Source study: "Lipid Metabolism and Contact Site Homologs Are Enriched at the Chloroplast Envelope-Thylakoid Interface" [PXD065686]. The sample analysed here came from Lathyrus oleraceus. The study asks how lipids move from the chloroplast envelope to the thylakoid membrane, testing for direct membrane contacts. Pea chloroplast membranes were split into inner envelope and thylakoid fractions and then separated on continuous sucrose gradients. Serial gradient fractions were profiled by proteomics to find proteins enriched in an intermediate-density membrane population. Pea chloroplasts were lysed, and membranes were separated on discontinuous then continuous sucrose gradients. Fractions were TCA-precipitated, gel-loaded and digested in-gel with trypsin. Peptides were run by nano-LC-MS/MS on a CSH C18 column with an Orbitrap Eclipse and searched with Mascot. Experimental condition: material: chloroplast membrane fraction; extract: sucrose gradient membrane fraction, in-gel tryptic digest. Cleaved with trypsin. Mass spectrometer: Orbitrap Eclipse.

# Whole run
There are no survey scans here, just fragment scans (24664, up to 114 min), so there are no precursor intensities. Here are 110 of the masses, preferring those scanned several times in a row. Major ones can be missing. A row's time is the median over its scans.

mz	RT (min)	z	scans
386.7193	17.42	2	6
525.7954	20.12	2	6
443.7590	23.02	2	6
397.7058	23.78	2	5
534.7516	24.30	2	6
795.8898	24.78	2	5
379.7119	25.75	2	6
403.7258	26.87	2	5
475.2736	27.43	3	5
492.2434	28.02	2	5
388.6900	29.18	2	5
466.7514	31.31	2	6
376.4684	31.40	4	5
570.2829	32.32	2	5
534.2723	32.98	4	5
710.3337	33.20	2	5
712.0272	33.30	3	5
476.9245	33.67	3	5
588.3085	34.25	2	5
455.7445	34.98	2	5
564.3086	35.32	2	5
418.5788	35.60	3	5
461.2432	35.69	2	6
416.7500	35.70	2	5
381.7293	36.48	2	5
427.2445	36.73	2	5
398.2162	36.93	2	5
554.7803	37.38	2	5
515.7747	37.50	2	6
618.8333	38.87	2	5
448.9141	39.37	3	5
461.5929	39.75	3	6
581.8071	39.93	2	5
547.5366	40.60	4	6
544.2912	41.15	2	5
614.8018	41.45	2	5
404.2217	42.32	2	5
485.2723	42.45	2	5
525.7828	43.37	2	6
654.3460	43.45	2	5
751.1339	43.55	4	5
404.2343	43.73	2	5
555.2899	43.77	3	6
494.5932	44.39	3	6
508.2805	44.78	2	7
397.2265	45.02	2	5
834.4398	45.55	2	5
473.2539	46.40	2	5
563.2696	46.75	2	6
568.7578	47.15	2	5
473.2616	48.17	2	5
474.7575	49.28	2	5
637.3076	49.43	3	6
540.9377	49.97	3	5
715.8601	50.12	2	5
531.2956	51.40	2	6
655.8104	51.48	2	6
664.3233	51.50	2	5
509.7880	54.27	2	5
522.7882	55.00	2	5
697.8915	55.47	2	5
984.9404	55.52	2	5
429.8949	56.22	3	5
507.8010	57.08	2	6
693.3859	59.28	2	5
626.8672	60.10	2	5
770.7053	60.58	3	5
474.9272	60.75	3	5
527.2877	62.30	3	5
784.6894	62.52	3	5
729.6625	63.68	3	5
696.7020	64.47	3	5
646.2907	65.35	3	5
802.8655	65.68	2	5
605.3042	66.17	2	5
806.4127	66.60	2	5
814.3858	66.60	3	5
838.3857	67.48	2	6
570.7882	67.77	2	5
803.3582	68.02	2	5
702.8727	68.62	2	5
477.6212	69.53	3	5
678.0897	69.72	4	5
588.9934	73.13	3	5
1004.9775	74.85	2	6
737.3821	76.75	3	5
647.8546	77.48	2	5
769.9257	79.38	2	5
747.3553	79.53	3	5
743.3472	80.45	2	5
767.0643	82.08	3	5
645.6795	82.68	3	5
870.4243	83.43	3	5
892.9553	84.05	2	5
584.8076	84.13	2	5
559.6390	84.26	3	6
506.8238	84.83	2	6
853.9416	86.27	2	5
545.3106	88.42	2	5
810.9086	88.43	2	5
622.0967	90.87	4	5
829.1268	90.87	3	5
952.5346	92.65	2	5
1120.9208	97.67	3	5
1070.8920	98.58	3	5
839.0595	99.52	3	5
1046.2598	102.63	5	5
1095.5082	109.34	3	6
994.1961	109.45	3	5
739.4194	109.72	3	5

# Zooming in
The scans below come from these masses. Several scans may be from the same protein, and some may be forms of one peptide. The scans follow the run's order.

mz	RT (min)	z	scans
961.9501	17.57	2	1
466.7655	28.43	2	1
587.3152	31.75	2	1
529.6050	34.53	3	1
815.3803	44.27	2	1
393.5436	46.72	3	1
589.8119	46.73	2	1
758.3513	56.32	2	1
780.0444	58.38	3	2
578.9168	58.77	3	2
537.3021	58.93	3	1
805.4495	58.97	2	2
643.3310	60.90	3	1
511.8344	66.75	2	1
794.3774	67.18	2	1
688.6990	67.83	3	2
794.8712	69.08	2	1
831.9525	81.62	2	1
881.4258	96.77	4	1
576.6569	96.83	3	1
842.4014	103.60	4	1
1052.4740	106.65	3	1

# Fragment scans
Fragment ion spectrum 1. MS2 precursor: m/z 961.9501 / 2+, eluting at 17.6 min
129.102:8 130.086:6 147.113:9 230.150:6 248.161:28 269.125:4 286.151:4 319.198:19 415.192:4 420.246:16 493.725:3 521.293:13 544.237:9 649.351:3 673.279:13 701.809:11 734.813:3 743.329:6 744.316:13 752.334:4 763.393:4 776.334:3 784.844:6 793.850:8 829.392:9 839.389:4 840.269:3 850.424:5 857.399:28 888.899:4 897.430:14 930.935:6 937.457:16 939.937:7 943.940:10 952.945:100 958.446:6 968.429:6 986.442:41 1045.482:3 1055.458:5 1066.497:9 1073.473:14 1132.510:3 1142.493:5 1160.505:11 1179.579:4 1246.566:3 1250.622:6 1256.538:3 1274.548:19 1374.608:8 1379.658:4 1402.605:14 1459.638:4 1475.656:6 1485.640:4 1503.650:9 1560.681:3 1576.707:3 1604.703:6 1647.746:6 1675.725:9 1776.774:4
Suggested sequence: EREEEALESSNQTTATK
Reliability: 99%
From: Cis-prenyltransferase (KIW84_033875, A0A9D4XXT6)
Explained peaks: y_1-18 = 129.102, y_1-17 = 130.086, y_1 = 147.113, y_2-18 = 230.150, y_2 = 248.161, b_2-17 = 269.125, b_2 = 286.151, y_3 = 319.198, b_3 = 415.192, y_4 = 420.246, b_8^2 = 493.725, y_5 = 521.293, b_4 = 544.237, y_6 = 649.351, b_5 = 673.279, b_12^2 = 701.809, b_13-18^2 = 743.329, b_6 = 744.316, b_13^2 = 752.334, y_7 = 763.393, b_14-18^2 = 793.850, b_7-18 = 839.389, y_8 = 850.424, b_7 = 857.399, b_16^2 = 888.899, y_16^2 = 897.430, y_9 = 937.457, precursor-18^2 = 952.945, a_8 = 958.446, b_8-18 = 968.429, b_8 = 986.442, a_9 = 1045.482, b_9-18 = 1055.458, y_10 = 1066.497, b_9 = 1073.473, a_10 = 1132.510, b_10-18 = 1142.493, b_10 = 1160.505, y_11 = 1179.579, y_12 = 1250.622, b_11-18 = 1256.538, b_11 = 1274.548, a_12 = 1374.608, y_13 = 1379.658, b_12 = 1402.605, a_13 = 1475.656, b_13-18 = 1485.640, b_13 = 1503.650, a_14 = 1576.707, b_14 = 1604.703, a_15 = 1647.746, b_15 = 1675.725, b_16 = 1776.774

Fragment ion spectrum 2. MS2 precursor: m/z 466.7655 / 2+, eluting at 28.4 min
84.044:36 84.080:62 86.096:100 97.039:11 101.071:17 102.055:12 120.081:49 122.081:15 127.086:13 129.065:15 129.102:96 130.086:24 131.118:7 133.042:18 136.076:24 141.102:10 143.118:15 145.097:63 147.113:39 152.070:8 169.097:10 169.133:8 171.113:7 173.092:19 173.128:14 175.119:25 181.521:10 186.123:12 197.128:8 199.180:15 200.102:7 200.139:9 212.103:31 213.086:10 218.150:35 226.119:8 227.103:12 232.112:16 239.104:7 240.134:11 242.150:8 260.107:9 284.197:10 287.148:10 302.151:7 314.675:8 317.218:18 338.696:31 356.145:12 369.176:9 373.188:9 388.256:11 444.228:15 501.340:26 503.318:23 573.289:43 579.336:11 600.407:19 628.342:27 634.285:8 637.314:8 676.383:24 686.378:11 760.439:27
Suggested sequence: TAC(+57.02)VIAVAK
Reliability: 99%
From: ARP2/3 actin-organizing complex subunit Arc5 (KIW84_072475, A0A9D4VLC6)
Explained peaks: imm K-17 = 84.080, imm L/I = 86.096, y_1-18 = 129.102, y_1-17 = 130.086, imm C(cam) = 133.042, a_2 = 145.097, y_1 = 147.113, b_2 = 173.092, y_2-18 = 200.139, y_2 = 218.150, int. AVA = 242.150, int. VIA = 284.197, y_3 = 317.218, int. C(+57.02)VI = 373.188, y_4 = 388.256, int. AC(+57.02)VI = 444.228, y_5 = 501.340, y_6 = 600.407, y_7 = 760.439

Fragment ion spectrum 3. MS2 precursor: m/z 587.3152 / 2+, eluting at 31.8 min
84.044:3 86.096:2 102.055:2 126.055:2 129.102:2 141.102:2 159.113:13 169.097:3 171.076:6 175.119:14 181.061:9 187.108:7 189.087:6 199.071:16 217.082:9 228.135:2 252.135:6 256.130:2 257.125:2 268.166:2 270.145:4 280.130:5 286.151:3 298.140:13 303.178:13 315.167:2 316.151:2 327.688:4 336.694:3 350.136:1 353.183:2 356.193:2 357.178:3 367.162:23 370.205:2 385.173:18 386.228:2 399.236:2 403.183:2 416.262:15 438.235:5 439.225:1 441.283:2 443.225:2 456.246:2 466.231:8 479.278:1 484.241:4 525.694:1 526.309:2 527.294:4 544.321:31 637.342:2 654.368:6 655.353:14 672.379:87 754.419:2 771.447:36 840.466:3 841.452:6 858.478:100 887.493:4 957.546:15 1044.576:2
Suggested sequence: ESVSVQQLQR
Reliability: 99%
From: Uncharacterized protein (KIW84_062968, A0A9D4W8E9)
Explained peaks: imm E-18 = 84.044, imm L/I = 86.096, a_1 = 102.055, int. SV-28 = 159.113, int. SV-18 = 169.097, y_1 = 175.119, int. SV = 187.108, a_2 = 189.087, b_2-18 = 199.071, b_2 = 217.082, int. VQ = 228.135, int. QQ = 257.125, y_2-17 = 286.151, b_3-18 = 298.140, y_2 = 303.178, int. SVQ = 315.167, b_3 = 316.151, y_5^2 = 336.694, int. VQQ = 356.193, b_4-18 = 385.173, y_6^2 = 386.228, y_3-17 = 399.236, b_4 = 403.183, y_3 = 416.262, int. SVQQ = 443.225, y_8^2 = 479.278, b_5-18 = 484.241, y_4-18 = 526.309, y_4-17 = 527.294, y_4 = 544.321, y_5-17 = 655.353, y_5 = 672.379, y_6-17 = 754.419, y_6 = 771.447, y_7-18 = 840.466, y_7-17 = 841.452, y_7 = 858.478, y_8 = 957.546, y_9 = 1044.576

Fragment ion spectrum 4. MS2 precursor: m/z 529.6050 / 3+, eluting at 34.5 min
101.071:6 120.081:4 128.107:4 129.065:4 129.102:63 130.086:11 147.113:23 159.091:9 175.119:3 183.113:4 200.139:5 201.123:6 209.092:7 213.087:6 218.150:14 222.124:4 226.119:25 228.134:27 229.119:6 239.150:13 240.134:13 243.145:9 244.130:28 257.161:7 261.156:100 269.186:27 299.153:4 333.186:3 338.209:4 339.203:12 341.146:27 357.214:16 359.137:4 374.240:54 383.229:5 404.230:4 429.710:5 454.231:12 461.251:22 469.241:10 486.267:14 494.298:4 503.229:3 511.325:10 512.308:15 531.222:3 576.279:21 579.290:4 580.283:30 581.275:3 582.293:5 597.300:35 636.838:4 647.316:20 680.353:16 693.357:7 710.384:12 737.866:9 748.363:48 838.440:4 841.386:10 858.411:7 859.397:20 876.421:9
Suggested sequence: no confident match
Seems to contain ions of: KQPDQLQTADGWAK, 3+, precursor 529.27. Ions: y_1 = 147.113, y_2 = 218.150, b_2 = 257.161, y_3 = 404.230, y_4 = 461.251, b_4 = 469.241, y_5 = 576.279, b_5 = 597.300, y_6 = 647.316, b_6 = 710.384, y_7 = 748.363, b_7 = 838.440, y_8 = 876.421

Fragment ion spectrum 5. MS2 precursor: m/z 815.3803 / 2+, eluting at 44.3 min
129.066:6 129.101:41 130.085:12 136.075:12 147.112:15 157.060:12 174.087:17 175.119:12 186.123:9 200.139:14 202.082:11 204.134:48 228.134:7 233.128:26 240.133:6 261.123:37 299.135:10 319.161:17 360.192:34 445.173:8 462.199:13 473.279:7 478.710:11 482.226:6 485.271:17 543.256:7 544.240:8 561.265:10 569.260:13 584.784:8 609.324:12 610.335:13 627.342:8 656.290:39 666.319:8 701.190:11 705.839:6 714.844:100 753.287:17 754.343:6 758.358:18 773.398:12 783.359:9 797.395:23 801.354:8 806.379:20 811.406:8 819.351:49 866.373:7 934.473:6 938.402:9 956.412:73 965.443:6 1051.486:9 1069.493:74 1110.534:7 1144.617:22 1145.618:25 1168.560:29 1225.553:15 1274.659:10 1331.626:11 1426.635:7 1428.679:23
Suggested sequence: NSPYVLHYSSYDGK
Reliability: 99%
From: Geranylgeranyl diphosphate reductase, chloroplastic (KIW84_041657, A0A9D4XD85)
Explained peaks: y_1-18 = 129.101, y_1-17 = 130.085, imm Y = 136.075, y_1 = 147.112, a_2 = 174.087, y_2-18 = 186.123, b_2 = 202.082, y_2 = 204.134, int. PY-28 = 233.128, int. PY = 261.123, b_3 = 299.135, y_3 = 319.161, int. PYV = 360.192, b_4-17 = 445.173, b_4 = 462.199, int. PYVL = 473.279, y_8^2 = 478.710, y_4 = 482.226, b_5-18 = 543.256, b_5-17 = 544.240, b_5 = 561.265, y_5 = 569.260, y_10^2 = 584.784, int. PYVLH = 610.335, y_6 = 656.290, y_11^2 = 666.319, y_12-18^2 = 705.839, y_12^2 = 714.844, y_13^2 = 758.358, int. PYVLHY = 773.398, precursor-18^2 = 806.379, b_7 = 811.406, y_7 = 819.351, y_8-18 = 938.402, y_8 = 956.412, y_9-18 = 1051.486, y_9 = 1069.493, y_10 = 1168.560, y_11 = 1331.626, b_12 = 1426.635, y_12 = 1428.679

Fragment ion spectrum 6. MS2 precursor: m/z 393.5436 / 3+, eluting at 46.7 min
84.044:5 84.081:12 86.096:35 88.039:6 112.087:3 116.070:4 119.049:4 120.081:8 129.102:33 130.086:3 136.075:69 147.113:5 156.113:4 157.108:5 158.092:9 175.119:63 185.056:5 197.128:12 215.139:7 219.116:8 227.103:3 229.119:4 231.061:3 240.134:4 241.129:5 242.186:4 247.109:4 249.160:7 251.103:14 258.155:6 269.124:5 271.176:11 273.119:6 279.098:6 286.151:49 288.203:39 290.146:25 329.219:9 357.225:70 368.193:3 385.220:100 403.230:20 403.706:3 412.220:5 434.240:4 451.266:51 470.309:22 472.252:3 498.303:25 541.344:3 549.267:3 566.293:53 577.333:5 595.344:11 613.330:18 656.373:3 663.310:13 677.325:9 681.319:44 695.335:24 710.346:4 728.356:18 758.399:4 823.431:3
Suggested sequence: REVLDDYLR
Reliability: 99%
From: Geranylgeranyl diphosphate reductase, chloroplastic (KIW84_041657, A0A9D4XD85)
Explained peaks: imm E-18 = 84.044, imm L/I = 86.096, imm D = 88.039, imm R-17 = 112.087, imm Y = 136.075, y_1-18 = 157.108, y_1-17 = 158.092, y_1 = 175.119, int. EV = 229.119, int. DD = 231.061, int. DY-28 = 251.103, a_2 = 258.155, b_2-17 = 269.124, y_2-17 = 271.176, int. DY = 279.098, b_2 = 286.151, y_2 = 288.203, a_3 = 357.225, b_3-17 = 368.193, b_3 = 385.220, y_3-17 = 434.240, y_3 = 451.266, a_4 = 470.309, b_4 = 498.303, y_4-17 = 549.267, y_4 = 566.293, b_5 = 613.330, y_5-18 = 663.310, y_5 = 681.319, b_6-18 = 710.346, b_6 = 728.356

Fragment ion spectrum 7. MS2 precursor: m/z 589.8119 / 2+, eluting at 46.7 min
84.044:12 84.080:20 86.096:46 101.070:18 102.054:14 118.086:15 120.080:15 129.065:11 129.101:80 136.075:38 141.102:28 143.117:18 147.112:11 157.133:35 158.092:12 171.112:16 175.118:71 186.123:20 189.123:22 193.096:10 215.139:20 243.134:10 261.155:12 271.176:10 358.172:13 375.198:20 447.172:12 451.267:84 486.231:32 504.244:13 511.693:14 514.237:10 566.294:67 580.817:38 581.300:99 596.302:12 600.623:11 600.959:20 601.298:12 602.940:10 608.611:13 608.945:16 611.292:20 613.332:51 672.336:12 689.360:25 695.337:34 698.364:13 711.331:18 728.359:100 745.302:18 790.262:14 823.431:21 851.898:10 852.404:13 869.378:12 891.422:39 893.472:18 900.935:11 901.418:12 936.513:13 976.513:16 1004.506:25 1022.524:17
Same neutral mass as scan 6, at another charge and at about the same time. Shared peaks include scan 6's b_5, b_6, y_1, y_3 and y_4.
Suggested sequence: REVLDDYLR
Reliability: 99%
From: Geranylgeranyl diphosphate reductase, chloroplastic (KIW84_041657, A0A9D4XD85)
Explained peaks: imm E-18 = 84.044, imm L/I = 86.096, imm E = 102.054, imm Y = 136.075, y_1-17 = 158.092, y_1 = 175.118, y_2-17 = 271.176, y_3 = 451.267, y_4 = 566.294, precursor-17^2 = 581.300, b_5-17 = 596.302, b_5 = 613.332, b_6-17 = 711.331, b_6 = 728.359, b_7 = 891.422, y_7 = 893.472, a_8 = 976.513, b_8 = 1004.506, y_8 = 1022.524

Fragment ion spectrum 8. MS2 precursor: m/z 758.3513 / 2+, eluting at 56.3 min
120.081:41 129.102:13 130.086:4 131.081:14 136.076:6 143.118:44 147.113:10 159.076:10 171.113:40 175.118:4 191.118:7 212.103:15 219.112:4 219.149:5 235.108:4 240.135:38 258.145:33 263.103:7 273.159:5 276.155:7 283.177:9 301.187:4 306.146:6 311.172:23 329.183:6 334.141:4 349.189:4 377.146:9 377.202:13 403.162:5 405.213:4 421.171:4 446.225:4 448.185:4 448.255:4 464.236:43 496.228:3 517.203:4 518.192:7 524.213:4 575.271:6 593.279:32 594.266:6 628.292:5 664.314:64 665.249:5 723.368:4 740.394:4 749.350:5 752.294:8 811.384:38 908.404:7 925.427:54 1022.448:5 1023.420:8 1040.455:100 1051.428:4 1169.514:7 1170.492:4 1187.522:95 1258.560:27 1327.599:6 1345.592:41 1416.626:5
Suggested sequence: VASAFDNFAESTEK
Reliability: 99%
From: ARP2/3 actin-organizing complex subunit Arc5 (KIW84_072475, A0A9D4VLC6)
Explained peaks: imm F = 120.081, y_1-18 = 129.102, y_1-17 = 130.086, int. AS-28 = 131.081, a_2 = 143.118, y_1 = 147.113, int. AS = 159.076, b_2 = 171.113, int. AF-28 = 191.118, int. AF = 219.112, int. FD-28 = 235.108, b_3-18 = 240.135, b_3 = 258.145, int. FD = 263.103, y_2 = 276.155, a_4 = 301.187, int. SAF = 306.146, b_4-18 = 311.172, b_4 = 329.183, int. AFD = 334.141, int. FDN = 377.146, y_3 = 377.202, int. SAFD = 421.171, y_4-18 = 446.225, int. AFDN = 448.185, y_4 = 464.236, int. FDNF = 524.213, y_5-18 = 575.271, y_5 = 593.279, y_10^2 = 594.266, y_6 = 664.314, precursor-18^2 = 749.350, y_7 = 811.384, y_8-17 = 908.404, y_8 = 925.427, y_9-18 = 1022.448, y_9-17 = 1023.420, y_9 = 1040.455, y_10-18 = 1169.514, y_10-17 = 1170.492, y_10 = 1187.522, y_11 = 1258.560, y_12 = 1345.592, y_13 = 1416.626

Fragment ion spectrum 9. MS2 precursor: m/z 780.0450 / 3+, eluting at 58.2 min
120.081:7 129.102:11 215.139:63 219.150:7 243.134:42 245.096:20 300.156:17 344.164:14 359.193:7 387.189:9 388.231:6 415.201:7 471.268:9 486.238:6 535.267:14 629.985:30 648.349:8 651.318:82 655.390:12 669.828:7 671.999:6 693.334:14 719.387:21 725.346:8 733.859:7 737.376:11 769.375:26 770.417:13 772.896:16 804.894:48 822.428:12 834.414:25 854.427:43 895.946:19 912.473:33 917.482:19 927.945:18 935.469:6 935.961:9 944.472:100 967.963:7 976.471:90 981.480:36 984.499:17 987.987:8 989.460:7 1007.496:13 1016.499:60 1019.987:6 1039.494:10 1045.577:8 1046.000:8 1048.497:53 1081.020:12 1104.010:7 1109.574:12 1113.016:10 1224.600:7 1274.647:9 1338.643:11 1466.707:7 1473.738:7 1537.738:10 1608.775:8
Suggested sequence: LEGSPM(+15.99)VAAQNDKFDAIM(+15.99)VNR
Reliability: 99%
From: Uncharacterized protein (KIW84_062968, A0A9D4W8E9)
Explained peaks: imm F = 120.081, a_2 = 215.139, b_2 = 243.134, int. PM(+15.99) = 245.096, b_3 = 300.156, int. PM(+15.99)V = 344.164, a_4 = 359.193, b_4 = 387.189, y_3 = 388.231, int. PM(+15.99)VA = 415.201, y_4-64 = 471.268, int. PM(+15.99)VAA = 486.238, y_4 = 535.267, y_5 = 648.349, y_6-64 = 655.390, y_11^2 = 669.828, y_6 = 719.387, y_12-17^2 = 725.346, y_12^2 = 733.859, y_13-64^2 = 737.376, y_13^2 = 769.375, y_7-64 = 770.417, y_14-64^2 = 772.896, y_14^2 = 804.894, y_15-64^2 = 822.428, y_7 = 834.414, y_15^2 = 854.427, y_16-64^2 = 895.946, y_8-64 = 917.482, y_16^2 = 927.945, y_17-64^2 = 944.472, y_17-17^2 = 967.963, y_17^2 = 976.471, y_8 = 981.480, y_18-64^2 = 987.987, y_19-64^2 = 1016.499, y_18^2 = 1019.987, y_19-18^2 = 1039.494, y_9-64 = 1045.577, y_19^2 = 1048.497, y_20-64^2 = 1081.020, y_20-18^2 = 1104.010, y_9 = 1109.574, y_20^2 = 1113.016, y_10 = 1224.600, y_11-64 = 1274.647, y_11 = 1338.643, y_12 = 1466.707, y_13-64 = 1473.738, y_13 = 1537.738, y_14 = 1608.775

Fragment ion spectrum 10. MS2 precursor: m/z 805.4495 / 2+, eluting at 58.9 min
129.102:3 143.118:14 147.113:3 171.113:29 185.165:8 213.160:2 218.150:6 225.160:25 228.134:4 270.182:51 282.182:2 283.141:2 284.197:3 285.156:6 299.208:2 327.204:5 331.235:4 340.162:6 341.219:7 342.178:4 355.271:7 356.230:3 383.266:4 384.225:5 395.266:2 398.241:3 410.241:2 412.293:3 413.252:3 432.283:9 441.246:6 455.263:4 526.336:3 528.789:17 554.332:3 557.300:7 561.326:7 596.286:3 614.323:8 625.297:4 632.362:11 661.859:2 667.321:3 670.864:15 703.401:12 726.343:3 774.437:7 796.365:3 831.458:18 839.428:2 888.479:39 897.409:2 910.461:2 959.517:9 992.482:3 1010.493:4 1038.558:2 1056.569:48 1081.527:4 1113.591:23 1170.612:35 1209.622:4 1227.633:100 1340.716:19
Suggested sequence: VAVIGGGPAGGAAAETLAK
Reliability: 99%
From: Geranylgeranyl diphosphate reductase, chloroplastic (KIW84_041657, A0A9D4XD85)
Explained peaks: y_1-18 = 129.102, a_2 = 143.118, y_1 = 147.113, b_2 = 171.113, int. VI-28 = 185.165, int. VI = 213.160, y_2 = 218.150, int. IGG = 228.134, b_3 = 270.182, int. GGPA = 283.141, int. AVI = 284.197, int. IGGG = 285.156, int. VIGG = 327.204, y_3 = 331.235, int. AVIG = 341.219, a_4 = 355.271, b_4 = 383.266, y_4 = 432.283, a_7 = 526.336, y_12^2 = 528.789, b_7 = 554.332, y_13^2 = 557.300, y_5 = 561.326, y_15^2 = 614.323, y_6 = 632.362, y_16-18^2 = 661.859, y_16^2 = 670.864, y_7 = 703.401, y_8 = 774.437, y_9 = 831.458, y_10 = 888.479, y_11 = 959.517, y_12-18 = 1038.558, y_12 = 1056.569, y_13 = 1113.591, y_14 = 1170.612, y_15-18 = 1209.622, y_15 = 1227.633, y_16 = 1340.716

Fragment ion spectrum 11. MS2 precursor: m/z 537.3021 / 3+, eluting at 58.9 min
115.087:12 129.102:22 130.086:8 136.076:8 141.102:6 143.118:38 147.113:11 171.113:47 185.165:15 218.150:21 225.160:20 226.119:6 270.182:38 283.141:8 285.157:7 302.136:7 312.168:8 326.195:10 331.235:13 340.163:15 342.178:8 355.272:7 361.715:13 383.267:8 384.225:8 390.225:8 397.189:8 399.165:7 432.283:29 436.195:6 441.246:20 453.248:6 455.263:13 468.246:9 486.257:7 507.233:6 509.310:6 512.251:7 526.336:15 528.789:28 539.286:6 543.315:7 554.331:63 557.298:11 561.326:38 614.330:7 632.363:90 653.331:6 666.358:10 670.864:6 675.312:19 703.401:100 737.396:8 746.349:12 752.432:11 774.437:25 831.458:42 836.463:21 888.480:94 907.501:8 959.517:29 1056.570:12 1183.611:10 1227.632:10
The same neutral mass as scan 10, in a different charge state and at about the same time. Shared peaks include scan 10's y_9, y_10, y_11, y_12, y_12^2, y_13^2, y_15 and y_16^2.
Suggested sequence: VAVIGGGPAGGAAAETLAK
Reliability: 99%
From: Geranylgeranyl diphosphate reductase, chloroplastic (KIW84_041657, A0A9D4XD85)
Explained peaks: y_1-18 = 129.102, y_1-17 = 130.086, a_2 = 143.118, y_1 = 147.113, b_2 = 171.113, y_2 = 218.150, int. GPA = 226.119, b_3 = 270.182, int. GGPA = 283.141, int. IGGG = 285.157, int. AET = 302.136, y_3 = 331.235, a_4 = 355.272, b_4 = 383.267, y_4 = 432.283, a_7 = 526.336, y_12^2 = 528.789, y_5-18 = 543.315, b_7 = 554.331, y_13^2 = 557.298, y_5 = 561.326, y_6 = 632.363, y_16^2 = 670.864, y_7 = 703.401, y_8 = 774.437, y_9 = 831.458, b_11 = 836.463, y_10 = 888.480, b_12 = 907.501, y_11 = 959.517, y_12 = 1056.570, y_15 = 1227.632

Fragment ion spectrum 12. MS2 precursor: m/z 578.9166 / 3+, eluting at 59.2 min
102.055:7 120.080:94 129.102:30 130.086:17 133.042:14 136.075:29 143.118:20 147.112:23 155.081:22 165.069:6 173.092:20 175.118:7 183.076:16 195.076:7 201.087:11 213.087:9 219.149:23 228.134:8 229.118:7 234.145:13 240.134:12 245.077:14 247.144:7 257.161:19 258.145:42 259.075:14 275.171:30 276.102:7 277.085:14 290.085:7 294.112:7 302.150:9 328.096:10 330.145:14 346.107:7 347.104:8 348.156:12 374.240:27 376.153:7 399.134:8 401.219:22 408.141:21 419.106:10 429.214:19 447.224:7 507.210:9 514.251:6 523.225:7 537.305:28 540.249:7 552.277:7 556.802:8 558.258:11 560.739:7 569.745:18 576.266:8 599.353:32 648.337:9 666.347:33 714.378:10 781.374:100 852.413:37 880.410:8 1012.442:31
Suggested sequence: EAFVEM(+15.99)C(+57.02)ADEYVQK
Reliability: 99%
From: Geranylgeranyl diphosphate reductase, chloroplastic (KIW84_041657, A0A9D4XD85)
Explained peaks: a_1 = 102.055, imm F = 120.080, y_1-18 = 129.102, y_1-17 = 130.086, imm C(cam) = 133.042, imm Y = 136.075, y_1 = 147.112, a_2 = 173.092, b_2-18 = 183.076, b_2 = 201.087, int. FV-28 = 219.149, int. VQ = 228.134, int. VE = 229.118, int. DE = 245.077, int. FV = 247.144, y_2-18 = 257.161, y_2-17 = 258.145, int. EM(+15.99)-18 = 259.075, y_2 = 275.171, int. EM(+15.99) = 277.085, b_3-18 = 330.145, int. C(+57.02)AD = 347.104, b_3 = 348.156, y_3 = 374.240, int. VEM(+15.99) = 376.153, int. DEY = 408.141, b_4-18 = 429.214, b_4 = 447.224, int. DEYV = 507.210, int. FVEM(+15.99) = 523.225, y_4 = 537.305, b_5-18 = 558.258, b_5 = 576.266, y_5-18 = 648.337, y_5 = 666.347, y_6 = 781.374, y_7 = 852.413, y_8 = 1012.442

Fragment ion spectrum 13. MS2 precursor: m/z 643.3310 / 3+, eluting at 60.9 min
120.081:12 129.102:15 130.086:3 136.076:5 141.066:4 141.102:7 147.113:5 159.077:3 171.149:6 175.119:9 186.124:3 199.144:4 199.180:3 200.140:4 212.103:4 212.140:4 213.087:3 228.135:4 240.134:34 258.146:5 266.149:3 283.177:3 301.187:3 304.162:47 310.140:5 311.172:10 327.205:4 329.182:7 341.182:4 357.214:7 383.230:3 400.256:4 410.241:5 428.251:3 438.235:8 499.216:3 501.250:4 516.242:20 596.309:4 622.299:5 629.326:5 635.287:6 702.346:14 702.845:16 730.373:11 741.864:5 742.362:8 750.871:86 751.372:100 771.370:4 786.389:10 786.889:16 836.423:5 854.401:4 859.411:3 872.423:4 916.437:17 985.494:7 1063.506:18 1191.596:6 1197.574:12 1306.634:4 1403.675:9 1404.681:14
Suggested sequence: GTVVAPPDKFGETLPDER
Reliability: 99%
From: ARP2/3 actin-organizing complex subunit Arc5 (KIW84_072475, A0A9D4VLC6)
Explained peaks: imm F = 120.081, b_2-18 = 141.066, b_2 = 159.077, int. VV-28 = 171.149, y_1 = 175.119, int. VV = 199.144, int. PD = 213.087, b_3-18 = 240.134, b_3 = 258.146, int. APP = 266.149, y_2 = 304.162, int. PPD = 310.140, int. PDK = 341.182, b_4 = 357.214, a_5 = 400.256, b_5-18 = 410.241, b_5 = 428.251, int. PPDK = 438.235, y_4-17 = 499.216, y_4 = 516.242, y_10^2 = 596.309, y_5 = 629.326, y_12^2 = 702.346, y_12^2 iso1 = 702.845, y_6 = 730.373, y_13-18^2 = 741.864, y_13-17^2 = 742.362, y_13^2 = 750.871, y_13^2 iso1 = 751.372, y_14^2 = 786.389, y_14^2 iso1 = 786.889, y_7 = 859.411, y_8 = 916.437, y_9 = 1063.506, y_10 = 1191.596, y_11 = 1306.634, y_12 = 1403.675, y_12 iso1 = 1404.681

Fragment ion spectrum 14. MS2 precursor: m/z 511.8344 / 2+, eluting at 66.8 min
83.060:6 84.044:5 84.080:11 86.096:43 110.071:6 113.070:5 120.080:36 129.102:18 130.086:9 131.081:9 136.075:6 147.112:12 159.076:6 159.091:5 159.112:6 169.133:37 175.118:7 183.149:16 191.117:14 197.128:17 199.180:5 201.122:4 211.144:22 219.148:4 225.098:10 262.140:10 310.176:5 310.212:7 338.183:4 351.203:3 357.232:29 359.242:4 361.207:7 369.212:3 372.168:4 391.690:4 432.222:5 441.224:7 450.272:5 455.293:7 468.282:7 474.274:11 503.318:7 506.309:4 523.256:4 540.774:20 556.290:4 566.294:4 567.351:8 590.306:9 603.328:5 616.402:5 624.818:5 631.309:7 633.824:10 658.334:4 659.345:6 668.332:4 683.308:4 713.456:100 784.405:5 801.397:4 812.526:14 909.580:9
Suggested sequence: IPVPLGTVVK
Reliability: 99%
From: GTP-binding protein OBGC2 (KIW84_060152, A0A9D4VZ99)
Explained peaks: imm K-17 = 84.080, imm L/I = 86.096, y_1-18 = 129.102, y_1-17 = 130.086, int. GT-28 = 131.081, y_1 = 147.112, int. GT = 159.076, int. PV-28 = 169.133, a_2 = 183.149, int. PV = 197.128, int. TV = 201.122, b_2 = 211.144, b_3 = 310.212, y_7^2 = 357.232, int. PLGT = 369.212, y_9^2 = 455.293, int. PLGTV = 468.282, y_5 = 503.318, int. PLGTVV = 567.351, y_6 = 616.402, y_7 = 713.456, y_8 = 812.526, y_9 = 909.580

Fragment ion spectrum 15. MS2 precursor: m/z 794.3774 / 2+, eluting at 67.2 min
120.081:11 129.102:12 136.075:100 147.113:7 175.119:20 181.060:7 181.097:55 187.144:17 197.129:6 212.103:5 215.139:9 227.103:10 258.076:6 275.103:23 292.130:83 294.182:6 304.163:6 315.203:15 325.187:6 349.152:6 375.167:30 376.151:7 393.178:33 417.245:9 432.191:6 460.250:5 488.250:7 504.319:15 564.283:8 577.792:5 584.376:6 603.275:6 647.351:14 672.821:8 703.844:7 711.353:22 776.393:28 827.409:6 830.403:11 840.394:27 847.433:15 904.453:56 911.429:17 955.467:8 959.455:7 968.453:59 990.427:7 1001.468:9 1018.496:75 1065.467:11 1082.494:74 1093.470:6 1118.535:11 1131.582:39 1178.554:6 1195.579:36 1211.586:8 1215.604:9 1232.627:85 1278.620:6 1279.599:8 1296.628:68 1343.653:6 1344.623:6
Suggested sequence: YQTLNGAEFM(+15.99)LER
Reliability: 99%
From: Cis-prenyltransferase (KIW84_033875, A0A9D4XXT6)
Explained peaks: imm F = 120.081, imm Y = 136.075, y_1 = 175.119, int. TL-28 = 187.144, int. TL-18 = 197.129, int. TL = 215.139, b_2-17 = 275.103, b_2 = 292.130, y_2 = 304.163, b_3-18 = 375.167, b_3-17 = 376.151, b_3 = 393.178, y_3 = 417.245, b_4-18 = 488.250, y_4 = 564.283, b_5-17 = 603.275, y_5-64 = 647.351, y_12-18^2 = 703.844, y_5 = 711.353, y_6-64 = 776.393, y_6 = 840.394, y_7-64 = 847.433, y_8-64 = 904.453, y_7 = 911.429, y_8 = 968.453, y_9-64 = 1018.496, y_9-17 = 1065.467, y_9 = 1082.494, y_10-64 = 1131.582, y_10-17 = 1178.554, y_10 = 1195.579, y_11-64 = 1232.627, y_11-18 = 1278.620, y_11-17 = 1279.599, y_11 = 1296.628
Apparently also in the isolation window: ENPEYQC(+57.02)YPIFK, 2+, precursor 794.36. Ions: y_1 = 147.113, y_2 = 294.182, y_4 = 504.319, y_6 = 827.409, y_7 = 955.467, y_8 = 1118.535

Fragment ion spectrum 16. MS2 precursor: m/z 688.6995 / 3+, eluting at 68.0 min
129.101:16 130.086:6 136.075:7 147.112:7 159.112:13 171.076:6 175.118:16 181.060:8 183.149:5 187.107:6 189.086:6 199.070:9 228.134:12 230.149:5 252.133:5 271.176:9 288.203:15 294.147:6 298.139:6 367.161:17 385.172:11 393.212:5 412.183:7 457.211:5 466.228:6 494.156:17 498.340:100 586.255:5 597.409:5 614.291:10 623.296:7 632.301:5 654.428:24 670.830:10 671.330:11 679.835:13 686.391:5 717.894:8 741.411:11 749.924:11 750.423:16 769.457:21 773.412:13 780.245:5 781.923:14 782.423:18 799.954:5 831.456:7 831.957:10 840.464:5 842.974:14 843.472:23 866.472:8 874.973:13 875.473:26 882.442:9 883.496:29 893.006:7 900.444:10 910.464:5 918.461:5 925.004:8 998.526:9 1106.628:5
Suggested sequence: ESVSVQQLQRPLIEYM(+15.99)K
Reliability: 99%
From: Uncharacterized protein (KIW84_062968, A0A9D4W8E9)
Explained peaks: y_1-18 = 129.101, y_1-17 = 130.086, imm Y = 136.075, y_1 = 147.112, a_2 = 189.086, b_2-18 = 199.070, y_2-64 = 230.149, y_2 = 294.147, b_3-18 = 298.139, b_4-18 = 385.172, y_3-64 = 393.212, y_3 = 457.211, y_4 = 586.255, y_11^2 = 717.894, y_12-64^2 = 749.924, y_12-64^2 iso1 = 750.423, y_12-17^2 = 773.412, y_12^2 = 781.923, y_12^2 iso1 = 782.423, y_13^2 = 831.456, y_13^2 iso1 = 831.957, y_14-64^2 = 842.974, y_14-64^2 iso1 = 843.472, y_14^2 = 874.973, y_14^2 iso1 = 875.473

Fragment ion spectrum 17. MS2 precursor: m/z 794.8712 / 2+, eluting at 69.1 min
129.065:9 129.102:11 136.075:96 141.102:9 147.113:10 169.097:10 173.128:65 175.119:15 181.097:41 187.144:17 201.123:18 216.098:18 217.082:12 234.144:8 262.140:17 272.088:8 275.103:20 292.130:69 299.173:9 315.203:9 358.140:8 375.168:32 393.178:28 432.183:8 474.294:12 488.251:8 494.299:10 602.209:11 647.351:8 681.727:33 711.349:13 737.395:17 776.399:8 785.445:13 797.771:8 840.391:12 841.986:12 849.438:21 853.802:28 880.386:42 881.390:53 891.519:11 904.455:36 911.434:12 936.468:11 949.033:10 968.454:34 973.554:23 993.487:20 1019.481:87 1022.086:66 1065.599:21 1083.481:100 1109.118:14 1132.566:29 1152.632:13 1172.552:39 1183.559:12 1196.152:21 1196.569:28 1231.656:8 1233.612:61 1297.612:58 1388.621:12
Compared with scan 15, this peptide measures about 0.99 Da heavier. The peaks in common include that scan's b_2, b_3, y_1, y_5, y_6, y_7 and y_8. Shifted by that mass: that scan's y_9 to 1083.481, y_10 to 1196.569, y_11 to 1297.612.
Suggested sequence: YQTLN(+0.98)GAEFM(+15.99)LER
Reliability: 99%
From: Cis-prenyltransferase (KIW84_033875, A0A9D4XXT6)
Explained peaks: imm Y = 136.075, y_1 = 175.119, b_2-17 = 275.103, b_2 = 292.130, b_3-18 = 375.168, b_3 = 393.178, b_4-18 = 488.251, y_5-64 = 647.351, y_5 = 711.349, y_6-64 = 776.399, y_6 = 840.391, y_8-64 = 904.455, y_7 = 911.434, y_8 = 968.454, y_9-64 = 1019.481, y_9 = 1083.481, y_10-64 = 1132.566, y_10 = 1196.569, y_11-64 = 1233.612, y_11 = 1297.612

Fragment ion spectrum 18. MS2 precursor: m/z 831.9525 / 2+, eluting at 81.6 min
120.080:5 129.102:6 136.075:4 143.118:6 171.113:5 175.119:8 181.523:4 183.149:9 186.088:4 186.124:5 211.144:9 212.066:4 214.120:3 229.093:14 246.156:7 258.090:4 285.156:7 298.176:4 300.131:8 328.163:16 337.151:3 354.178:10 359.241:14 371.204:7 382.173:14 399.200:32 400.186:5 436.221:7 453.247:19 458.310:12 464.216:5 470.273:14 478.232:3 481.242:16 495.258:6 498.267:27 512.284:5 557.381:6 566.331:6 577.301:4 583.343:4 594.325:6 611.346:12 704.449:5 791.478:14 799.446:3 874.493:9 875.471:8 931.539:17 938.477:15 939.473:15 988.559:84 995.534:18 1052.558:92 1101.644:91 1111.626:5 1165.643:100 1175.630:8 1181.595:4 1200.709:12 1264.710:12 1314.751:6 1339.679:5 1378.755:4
Suggested sequence: VANNVLGGM(+15.99)SFVVLAR
Reliability: 99%
From: Cis-prenyltransferase (KIW84_033875, A0A9D4XXT6)
Explained peaks: imm F = 120.080, a_2 = 143.118, b_2 = 171.113, y_1 = 175.119, int. AN = 186.088, int. NV-28 = 186.124, int. NV = 214.120, int. NN = 229.093, y_2 = 246.156, b_3 = 285.156, int. ANN = 300.131, int. NNV = 328.163, y_3 = 359.241, a_4 = 371.204, b_4-17 = 382.173, b_4 = 399.200, y_4 = 458.310, a_5 = 470.273, b_5-17 = 481.242, b_5 = 498.267, y_5 = 557.381, b_6-17 = 594.325, b_6 = 611.346, y_6 = 704.449, y_7 = 791.478, y_9-64 = 931.539, y_10-64 = 988.559, y_9 = 995.534, y_10 = 1052.558, y_11-64 = 1101.644, y_11 = 1165.643, y_12-64 = 1200.709, y_12 = 1264.710, y_13-64 = 1314.751, y_13 = 1378.755

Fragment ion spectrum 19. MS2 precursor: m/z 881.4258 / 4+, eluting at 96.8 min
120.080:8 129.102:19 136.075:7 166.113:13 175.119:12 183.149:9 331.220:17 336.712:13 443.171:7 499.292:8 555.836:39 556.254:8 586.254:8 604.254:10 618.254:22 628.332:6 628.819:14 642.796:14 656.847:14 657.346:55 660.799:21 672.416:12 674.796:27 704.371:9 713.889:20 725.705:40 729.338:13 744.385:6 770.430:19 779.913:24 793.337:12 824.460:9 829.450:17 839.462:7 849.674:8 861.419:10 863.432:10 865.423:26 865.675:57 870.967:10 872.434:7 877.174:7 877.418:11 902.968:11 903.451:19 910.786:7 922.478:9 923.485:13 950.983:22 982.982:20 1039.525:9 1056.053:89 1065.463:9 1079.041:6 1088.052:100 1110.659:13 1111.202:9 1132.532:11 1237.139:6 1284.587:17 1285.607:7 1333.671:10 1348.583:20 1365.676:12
Suggested sequence: KM(+15.99)DNC(+57.02)KPC(+57.02)GGAIPLC(+57.02)M(+15.99)VGEFDLPLDIIDRR
Reliability: 90%
From: Geranylgeranyl diphosphate reductase, chloroplastic (KIW84_041657, A0A9D4XD85)
Explained peaks: imm F = 120.080, y_2^2 = 166.113, y_1 = 175.119, y_2 = 331.220, y_5^2 = 336.712, int. PC(+57.02)GGA = 443.171, y_8^2 = 499.292, y_9^2 = 555.836, int. PC(+57.02)GGAI = 556.254, b_11^2 = 618.254, y_5 = 672.416, b_12^2 = 674.796, y_18^3 = 725.705, b_6-64 = 729.338, y_13^2 = 779.913, b_6 = 793.337, y_14^2 = 829.450, precursor-64^4 = 865.423, precursor-64^4 iso1 = 865.675, y_15-64^2 = 870.967, precursor-17^4 = 877.174, precursor-17^4 iso1 = 877.418, y_15^2 = 902.968, y_24^3 = 910.786, y_16-64^2 = 950.983, y_16^2 = 982.982, y_17^2 = 1039.525, y_18-64^2 = 1056.053, y_18-18^2 = 1079.041, y_18^2 = 1088.052, y_9 = 1110.659, y_22^2 = 1237.139, b_12-64 = 1284.587, y_24-64^2 = 1333.671, b_12 = 1348.583, y_24^2 = 1365.676

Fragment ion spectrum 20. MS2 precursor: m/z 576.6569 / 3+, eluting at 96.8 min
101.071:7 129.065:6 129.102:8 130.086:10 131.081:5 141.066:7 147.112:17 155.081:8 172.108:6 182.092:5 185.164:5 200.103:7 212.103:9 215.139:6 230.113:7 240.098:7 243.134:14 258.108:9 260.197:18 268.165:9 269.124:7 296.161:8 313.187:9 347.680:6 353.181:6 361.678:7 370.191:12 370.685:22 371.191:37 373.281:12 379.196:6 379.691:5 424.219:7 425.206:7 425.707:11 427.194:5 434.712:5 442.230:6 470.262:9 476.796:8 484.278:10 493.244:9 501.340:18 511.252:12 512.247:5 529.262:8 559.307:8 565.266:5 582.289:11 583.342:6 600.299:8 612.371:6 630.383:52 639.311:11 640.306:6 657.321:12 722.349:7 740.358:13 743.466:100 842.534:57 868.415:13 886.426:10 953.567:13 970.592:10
Suggested sequence: QAIESAGTQVLEQILK
Reliability: 99%
From: Uncharacterized protein (KIW84_062968, A0A9D4W8E9)
Explained peaks: a_1 = 101.071, int. AG = 129.065, y_1-18 = 129.102, y_1-17 = 130.086, y_1 = 147.112, a_2 = 172.108, b_2-18 = 182.092, b_2 = 200.103, int. TQ-18 = 212.103, int. IE-28 = 215.139, int. TQ = 230.113, int. EQ-18 = 240.098, int. IE = 243.134, int. EQ = 258.108, y_2 = 260.197, b_3-17 = 296.161, b_3 = 313.187, int. LEQ-18 = 353.181, int. LEQ = 371.191, y_3 = 373.281, b_4-18 = 424.219, b_4-17 = 425.206, b_4 = 442.230, int. QVLE = 470.262, y_8-18^2 = 476.796, int. LEQI = 484.278, y_4 = 501.340, b_5-18 = 511.252, b_5 = 529.262, b_6-18 = 582.289, b_6 = 600.299, y_5-18 = 612.371, y_5 = 630.383, b_7-18 = 639.311, b_7 = 657.321, b_8-18 = 740.358, y_6 = 743.466, y_7 = 842.534, b_9-18 = 868.415, b_9 = 886.426, y_8-17 = 953.567, y_8 = 970.592

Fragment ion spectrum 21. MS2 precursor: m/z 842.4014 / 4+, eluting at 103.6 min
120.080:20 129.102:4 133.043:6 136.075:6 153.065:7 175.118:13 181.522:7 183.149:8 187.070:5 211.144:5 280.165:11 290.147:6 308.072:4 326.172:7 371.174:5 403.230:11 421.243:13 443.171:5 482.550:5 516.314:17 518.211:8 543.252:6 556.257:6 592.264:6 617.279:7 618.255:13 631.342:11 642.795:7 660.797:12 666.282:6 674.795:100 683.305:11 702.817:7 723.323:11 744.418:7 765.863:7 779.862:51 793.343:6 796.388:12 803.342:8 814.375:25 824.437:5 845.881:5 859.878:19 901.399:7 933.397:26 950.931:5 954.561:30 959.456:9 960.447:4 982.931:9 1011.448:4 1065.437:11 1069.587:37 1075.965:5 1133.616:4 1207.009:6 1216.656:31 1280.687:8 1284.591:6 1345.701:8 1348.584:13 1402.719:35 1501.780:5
Relative to scan 19, the neutral mass is about 156.10 Da lighter. Shared peaks include scan 19's b_11^2, b_12, b_12^2 and y_1. Moved by the same mass, divided by the ion's charge: that scan's y_5 to 516.314 (y_4 here), y_8^2 to 421.243 (y_7^2 here), y_9 to 954.561 (y_8 here).
Suggested sequence: KM(+15.99)DNC(+57.02)KPC(+57.02)GGAIPLC(+57.02)M(+15.99)VGEFDLPLDIIDR
Reliability: 99%
From: Geranylgeranyl diphosphate reductase, chloroplastic (KIW84_041657, A0A9D4XD85)
Explained peaks: imm F = 120.080, imm C(cam) = 133.043, y_1 = 175.118, int. IP-28 = 183.149, int. GE = 187.070, int. IP = 211.144, y_2 = 290.147, int. C(+57.02)M(+15.99) = 308.072, int. DLP = 326.172, int. PLC(+57.02) = 371.174, y_3 = 403.230, y_7^2 = 421.243, int. PC(+57.02)GGA = 443.171, b_13^3 = 482.550, y_4 = 516.314, int. PLC(+57.02)M(+15.99) = 518.211, int. PC(+57.02)GGAI = 556.257, int. PLC(+57.02)M(+15.99)V = 617.279, b_11^2 = 618.255, y_5 = 631.342, b_12-17^2 = 666.282, b_12^2 = 674.795, b_13^2 = 723.323, b_14^2 = 779.862, b_15^2 = 859.878, b_16^2 = 933.397, y_8 = 954.561, b_17^2 = 982.931, b_18^2 = 1011.448, y_9 = 1069.587, b_19^2 = 1075.965, b_21^2 = 1207.009, y_10 = 1216.656, b_12-64 = 1284.591, y_11 = 1345.701, b_12 = 1348.584, y_12 = 1402.719, y_13 = 1501.780

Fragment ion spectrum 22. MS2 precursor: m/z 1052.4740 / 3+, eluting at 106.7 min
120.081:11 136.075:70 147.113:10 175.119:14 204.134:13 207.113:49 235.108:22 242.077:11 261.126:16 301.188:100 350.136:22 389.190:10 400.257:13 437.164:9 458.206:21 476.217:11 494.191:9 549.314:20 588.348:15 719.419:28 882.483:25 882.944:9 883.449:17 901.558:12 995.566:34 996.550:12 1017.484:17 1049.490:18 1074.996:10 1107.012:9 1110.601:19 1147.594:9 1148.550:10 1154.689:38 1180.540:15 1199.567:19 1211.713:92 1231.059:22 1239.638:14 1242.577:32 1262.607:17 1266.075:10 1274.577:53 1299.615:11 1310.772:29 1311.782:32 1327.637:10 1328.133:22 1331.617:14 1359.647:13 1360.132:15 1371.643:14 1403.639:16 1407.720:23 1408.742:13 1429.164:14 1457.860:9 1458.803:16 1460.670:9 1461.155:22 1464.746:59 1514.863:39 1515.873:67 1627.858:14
Suggested sequence: no reliable match
Seems to contain ions of: YADSGLSTFDM(+15.99)ADHYGPAEDLYGIFINR, 3+, precursor 1052.14. Ions: y_1 = 175.119, b_2 = 235.108, b_3 = 350.136, b_4 = 437.164, b_5 = 494.191, y_4 = 549.314, y_6 = 719.419, y_7 = 882.483, y_8 = 995.566, y_9 = 1110.601, y_10 = 1239.638, y_12 = 1407.720, y_13 = 1464.746

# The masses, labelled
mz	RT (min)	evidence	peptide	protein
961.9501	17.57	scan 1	EREEEALESSNQTTATK	Cis-prenyltransferase (A0A9D4XXT6)
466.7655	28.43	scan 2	TAC(+57.02)VIAVAK	ARP2/3 actin-organizing complex subunit Arc5 (A0A9D4VLC6)
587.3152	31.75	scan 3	ESVSVQQLQR	Uncharacterized protein (A0A9D4W8E9)
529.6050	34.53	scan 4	unknown	-
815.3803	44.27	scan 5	NSPYVLHYSSYDGK	Geranylgeranyl diphosphate reductase, chloroplastic (A0A9D4XD85)
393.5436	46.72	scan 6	REVLDDYLR	Geranylgeranyl diphosphate reductase, chloroplastic (A0A9D4XD85)
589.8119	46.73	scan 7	REVLDDYLR	Geranylgeranyl diphosphate reductase, chloroplastic (A0A9D4XD85)
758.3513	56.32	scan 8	VASAFDNFAESTEK	ARP2/3 actin-organizing complex subunit Arc5 (A0A9D4VLC6)
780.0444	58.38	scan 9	LEGSPM(+15.99)VAAQNDKFDAIM(+15.99)VNR	Uncharacterized protein (A0A9D4W8E9)
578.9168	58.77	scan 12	EAFVEM(+15.99)C(+57.02)ADEYVQK	Geranylgeranyl diphosphate reductase, chloroplastic (A0A9D4XD85)
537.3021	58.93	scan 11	VAVIGGGPAGGAAAETLAK	Geranylgeranyl diphosphate reductase, chloroplastic (A0A9D4XD85)
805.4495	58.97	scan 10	VAVIGGGPAGGAAAETLAK	Geranylgeranyl diphosphate reductase, chloroplastic (A0A9D4XD85)
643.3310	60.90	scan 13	GTVVAPPDKFGETLPDER	ARP2/3 actin-organizing complex subunit Arc5 (A0A9D4VLC6)
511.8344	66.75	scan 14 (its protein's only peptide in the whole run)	IPVPLGTVVK	GTP-binding protein OBGC2 (A0A9D4VZ99) (rests on one peptide)
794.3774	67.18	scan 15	YQTLNGAEFM(+15.99)LER	Cis-prenyltransferase (A0A9D4XXT6)
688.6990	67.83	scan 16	ESVSVQQLQRPLIEYM(+15.99)K	Uncharacterized protein (A0A9D4W8E9)
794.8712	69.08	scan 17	YQTLN(+0.98)GAEFM(+15.99)LER	Cis-prenyltransferase (A0A9D4XXT6)
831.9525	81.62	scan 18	VANNVLGGM(+15.99)SFVVLAR	Cis-prenyltransferase (A0A9D4XXT6)
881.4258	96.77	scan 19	KM(+15.99)DNC(+57.02)KPC(+57.02)GGAIPLC(+57.02)M(+15.99)VGEFDLPLDIIDRR	Geranylgeranyl diphosphate reductase, chloroplastic (A0A9D4XD85)
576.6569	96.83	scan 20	QAIESAGTQVLEQILK	Uncharacterized protein (A0A9D4W8E9)
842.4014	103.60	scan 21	KM(+15.99)DNC(+57.02)KPC(+57.02)GGAIPLC(+57.02)M(+15.99)VGEFDLPLDIIDR	Geranylgeranyl diphosphate reductase, chloroplastic (A0A9D4XD85)
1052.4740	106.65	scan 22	unknown	-

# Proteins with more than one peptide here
- Scans 1, 15, 17 and 18: 3 peptides of Cis-prenyltransferase (KIW84_033875, A0A9D4XXT6). These scans cover residues 210-222, 238-253 and 279-295 of its 295 residues.
- Scans 2, 8 and 13: 3 peptides of ARP2/3 actin-organizing complex subunit Arc5 (KIW84_072475, A0A9D4VLC6). These scans cover residues 390-407, 481-489 and 537-550 of its 758 residues.
- Scans 3, 9, 16 and 20: 4 peptides of Uncharacterized protein (KIW84_062968, A0A9D4W8E9). These scans cover residues 36-52, 112-132 and 169-184 of its 216 residues.
- Scans 5, 6, 7, 10, 11, 12, 19 and 21: 6 peptides of Geranylgeranyl diphosphate reductase, chloroplastic (KIW84_041657, A0A9D4XD85). These scans cover residues 53-71, 82-111, 142-150, 175-188 and 404-417 of its 462 residues.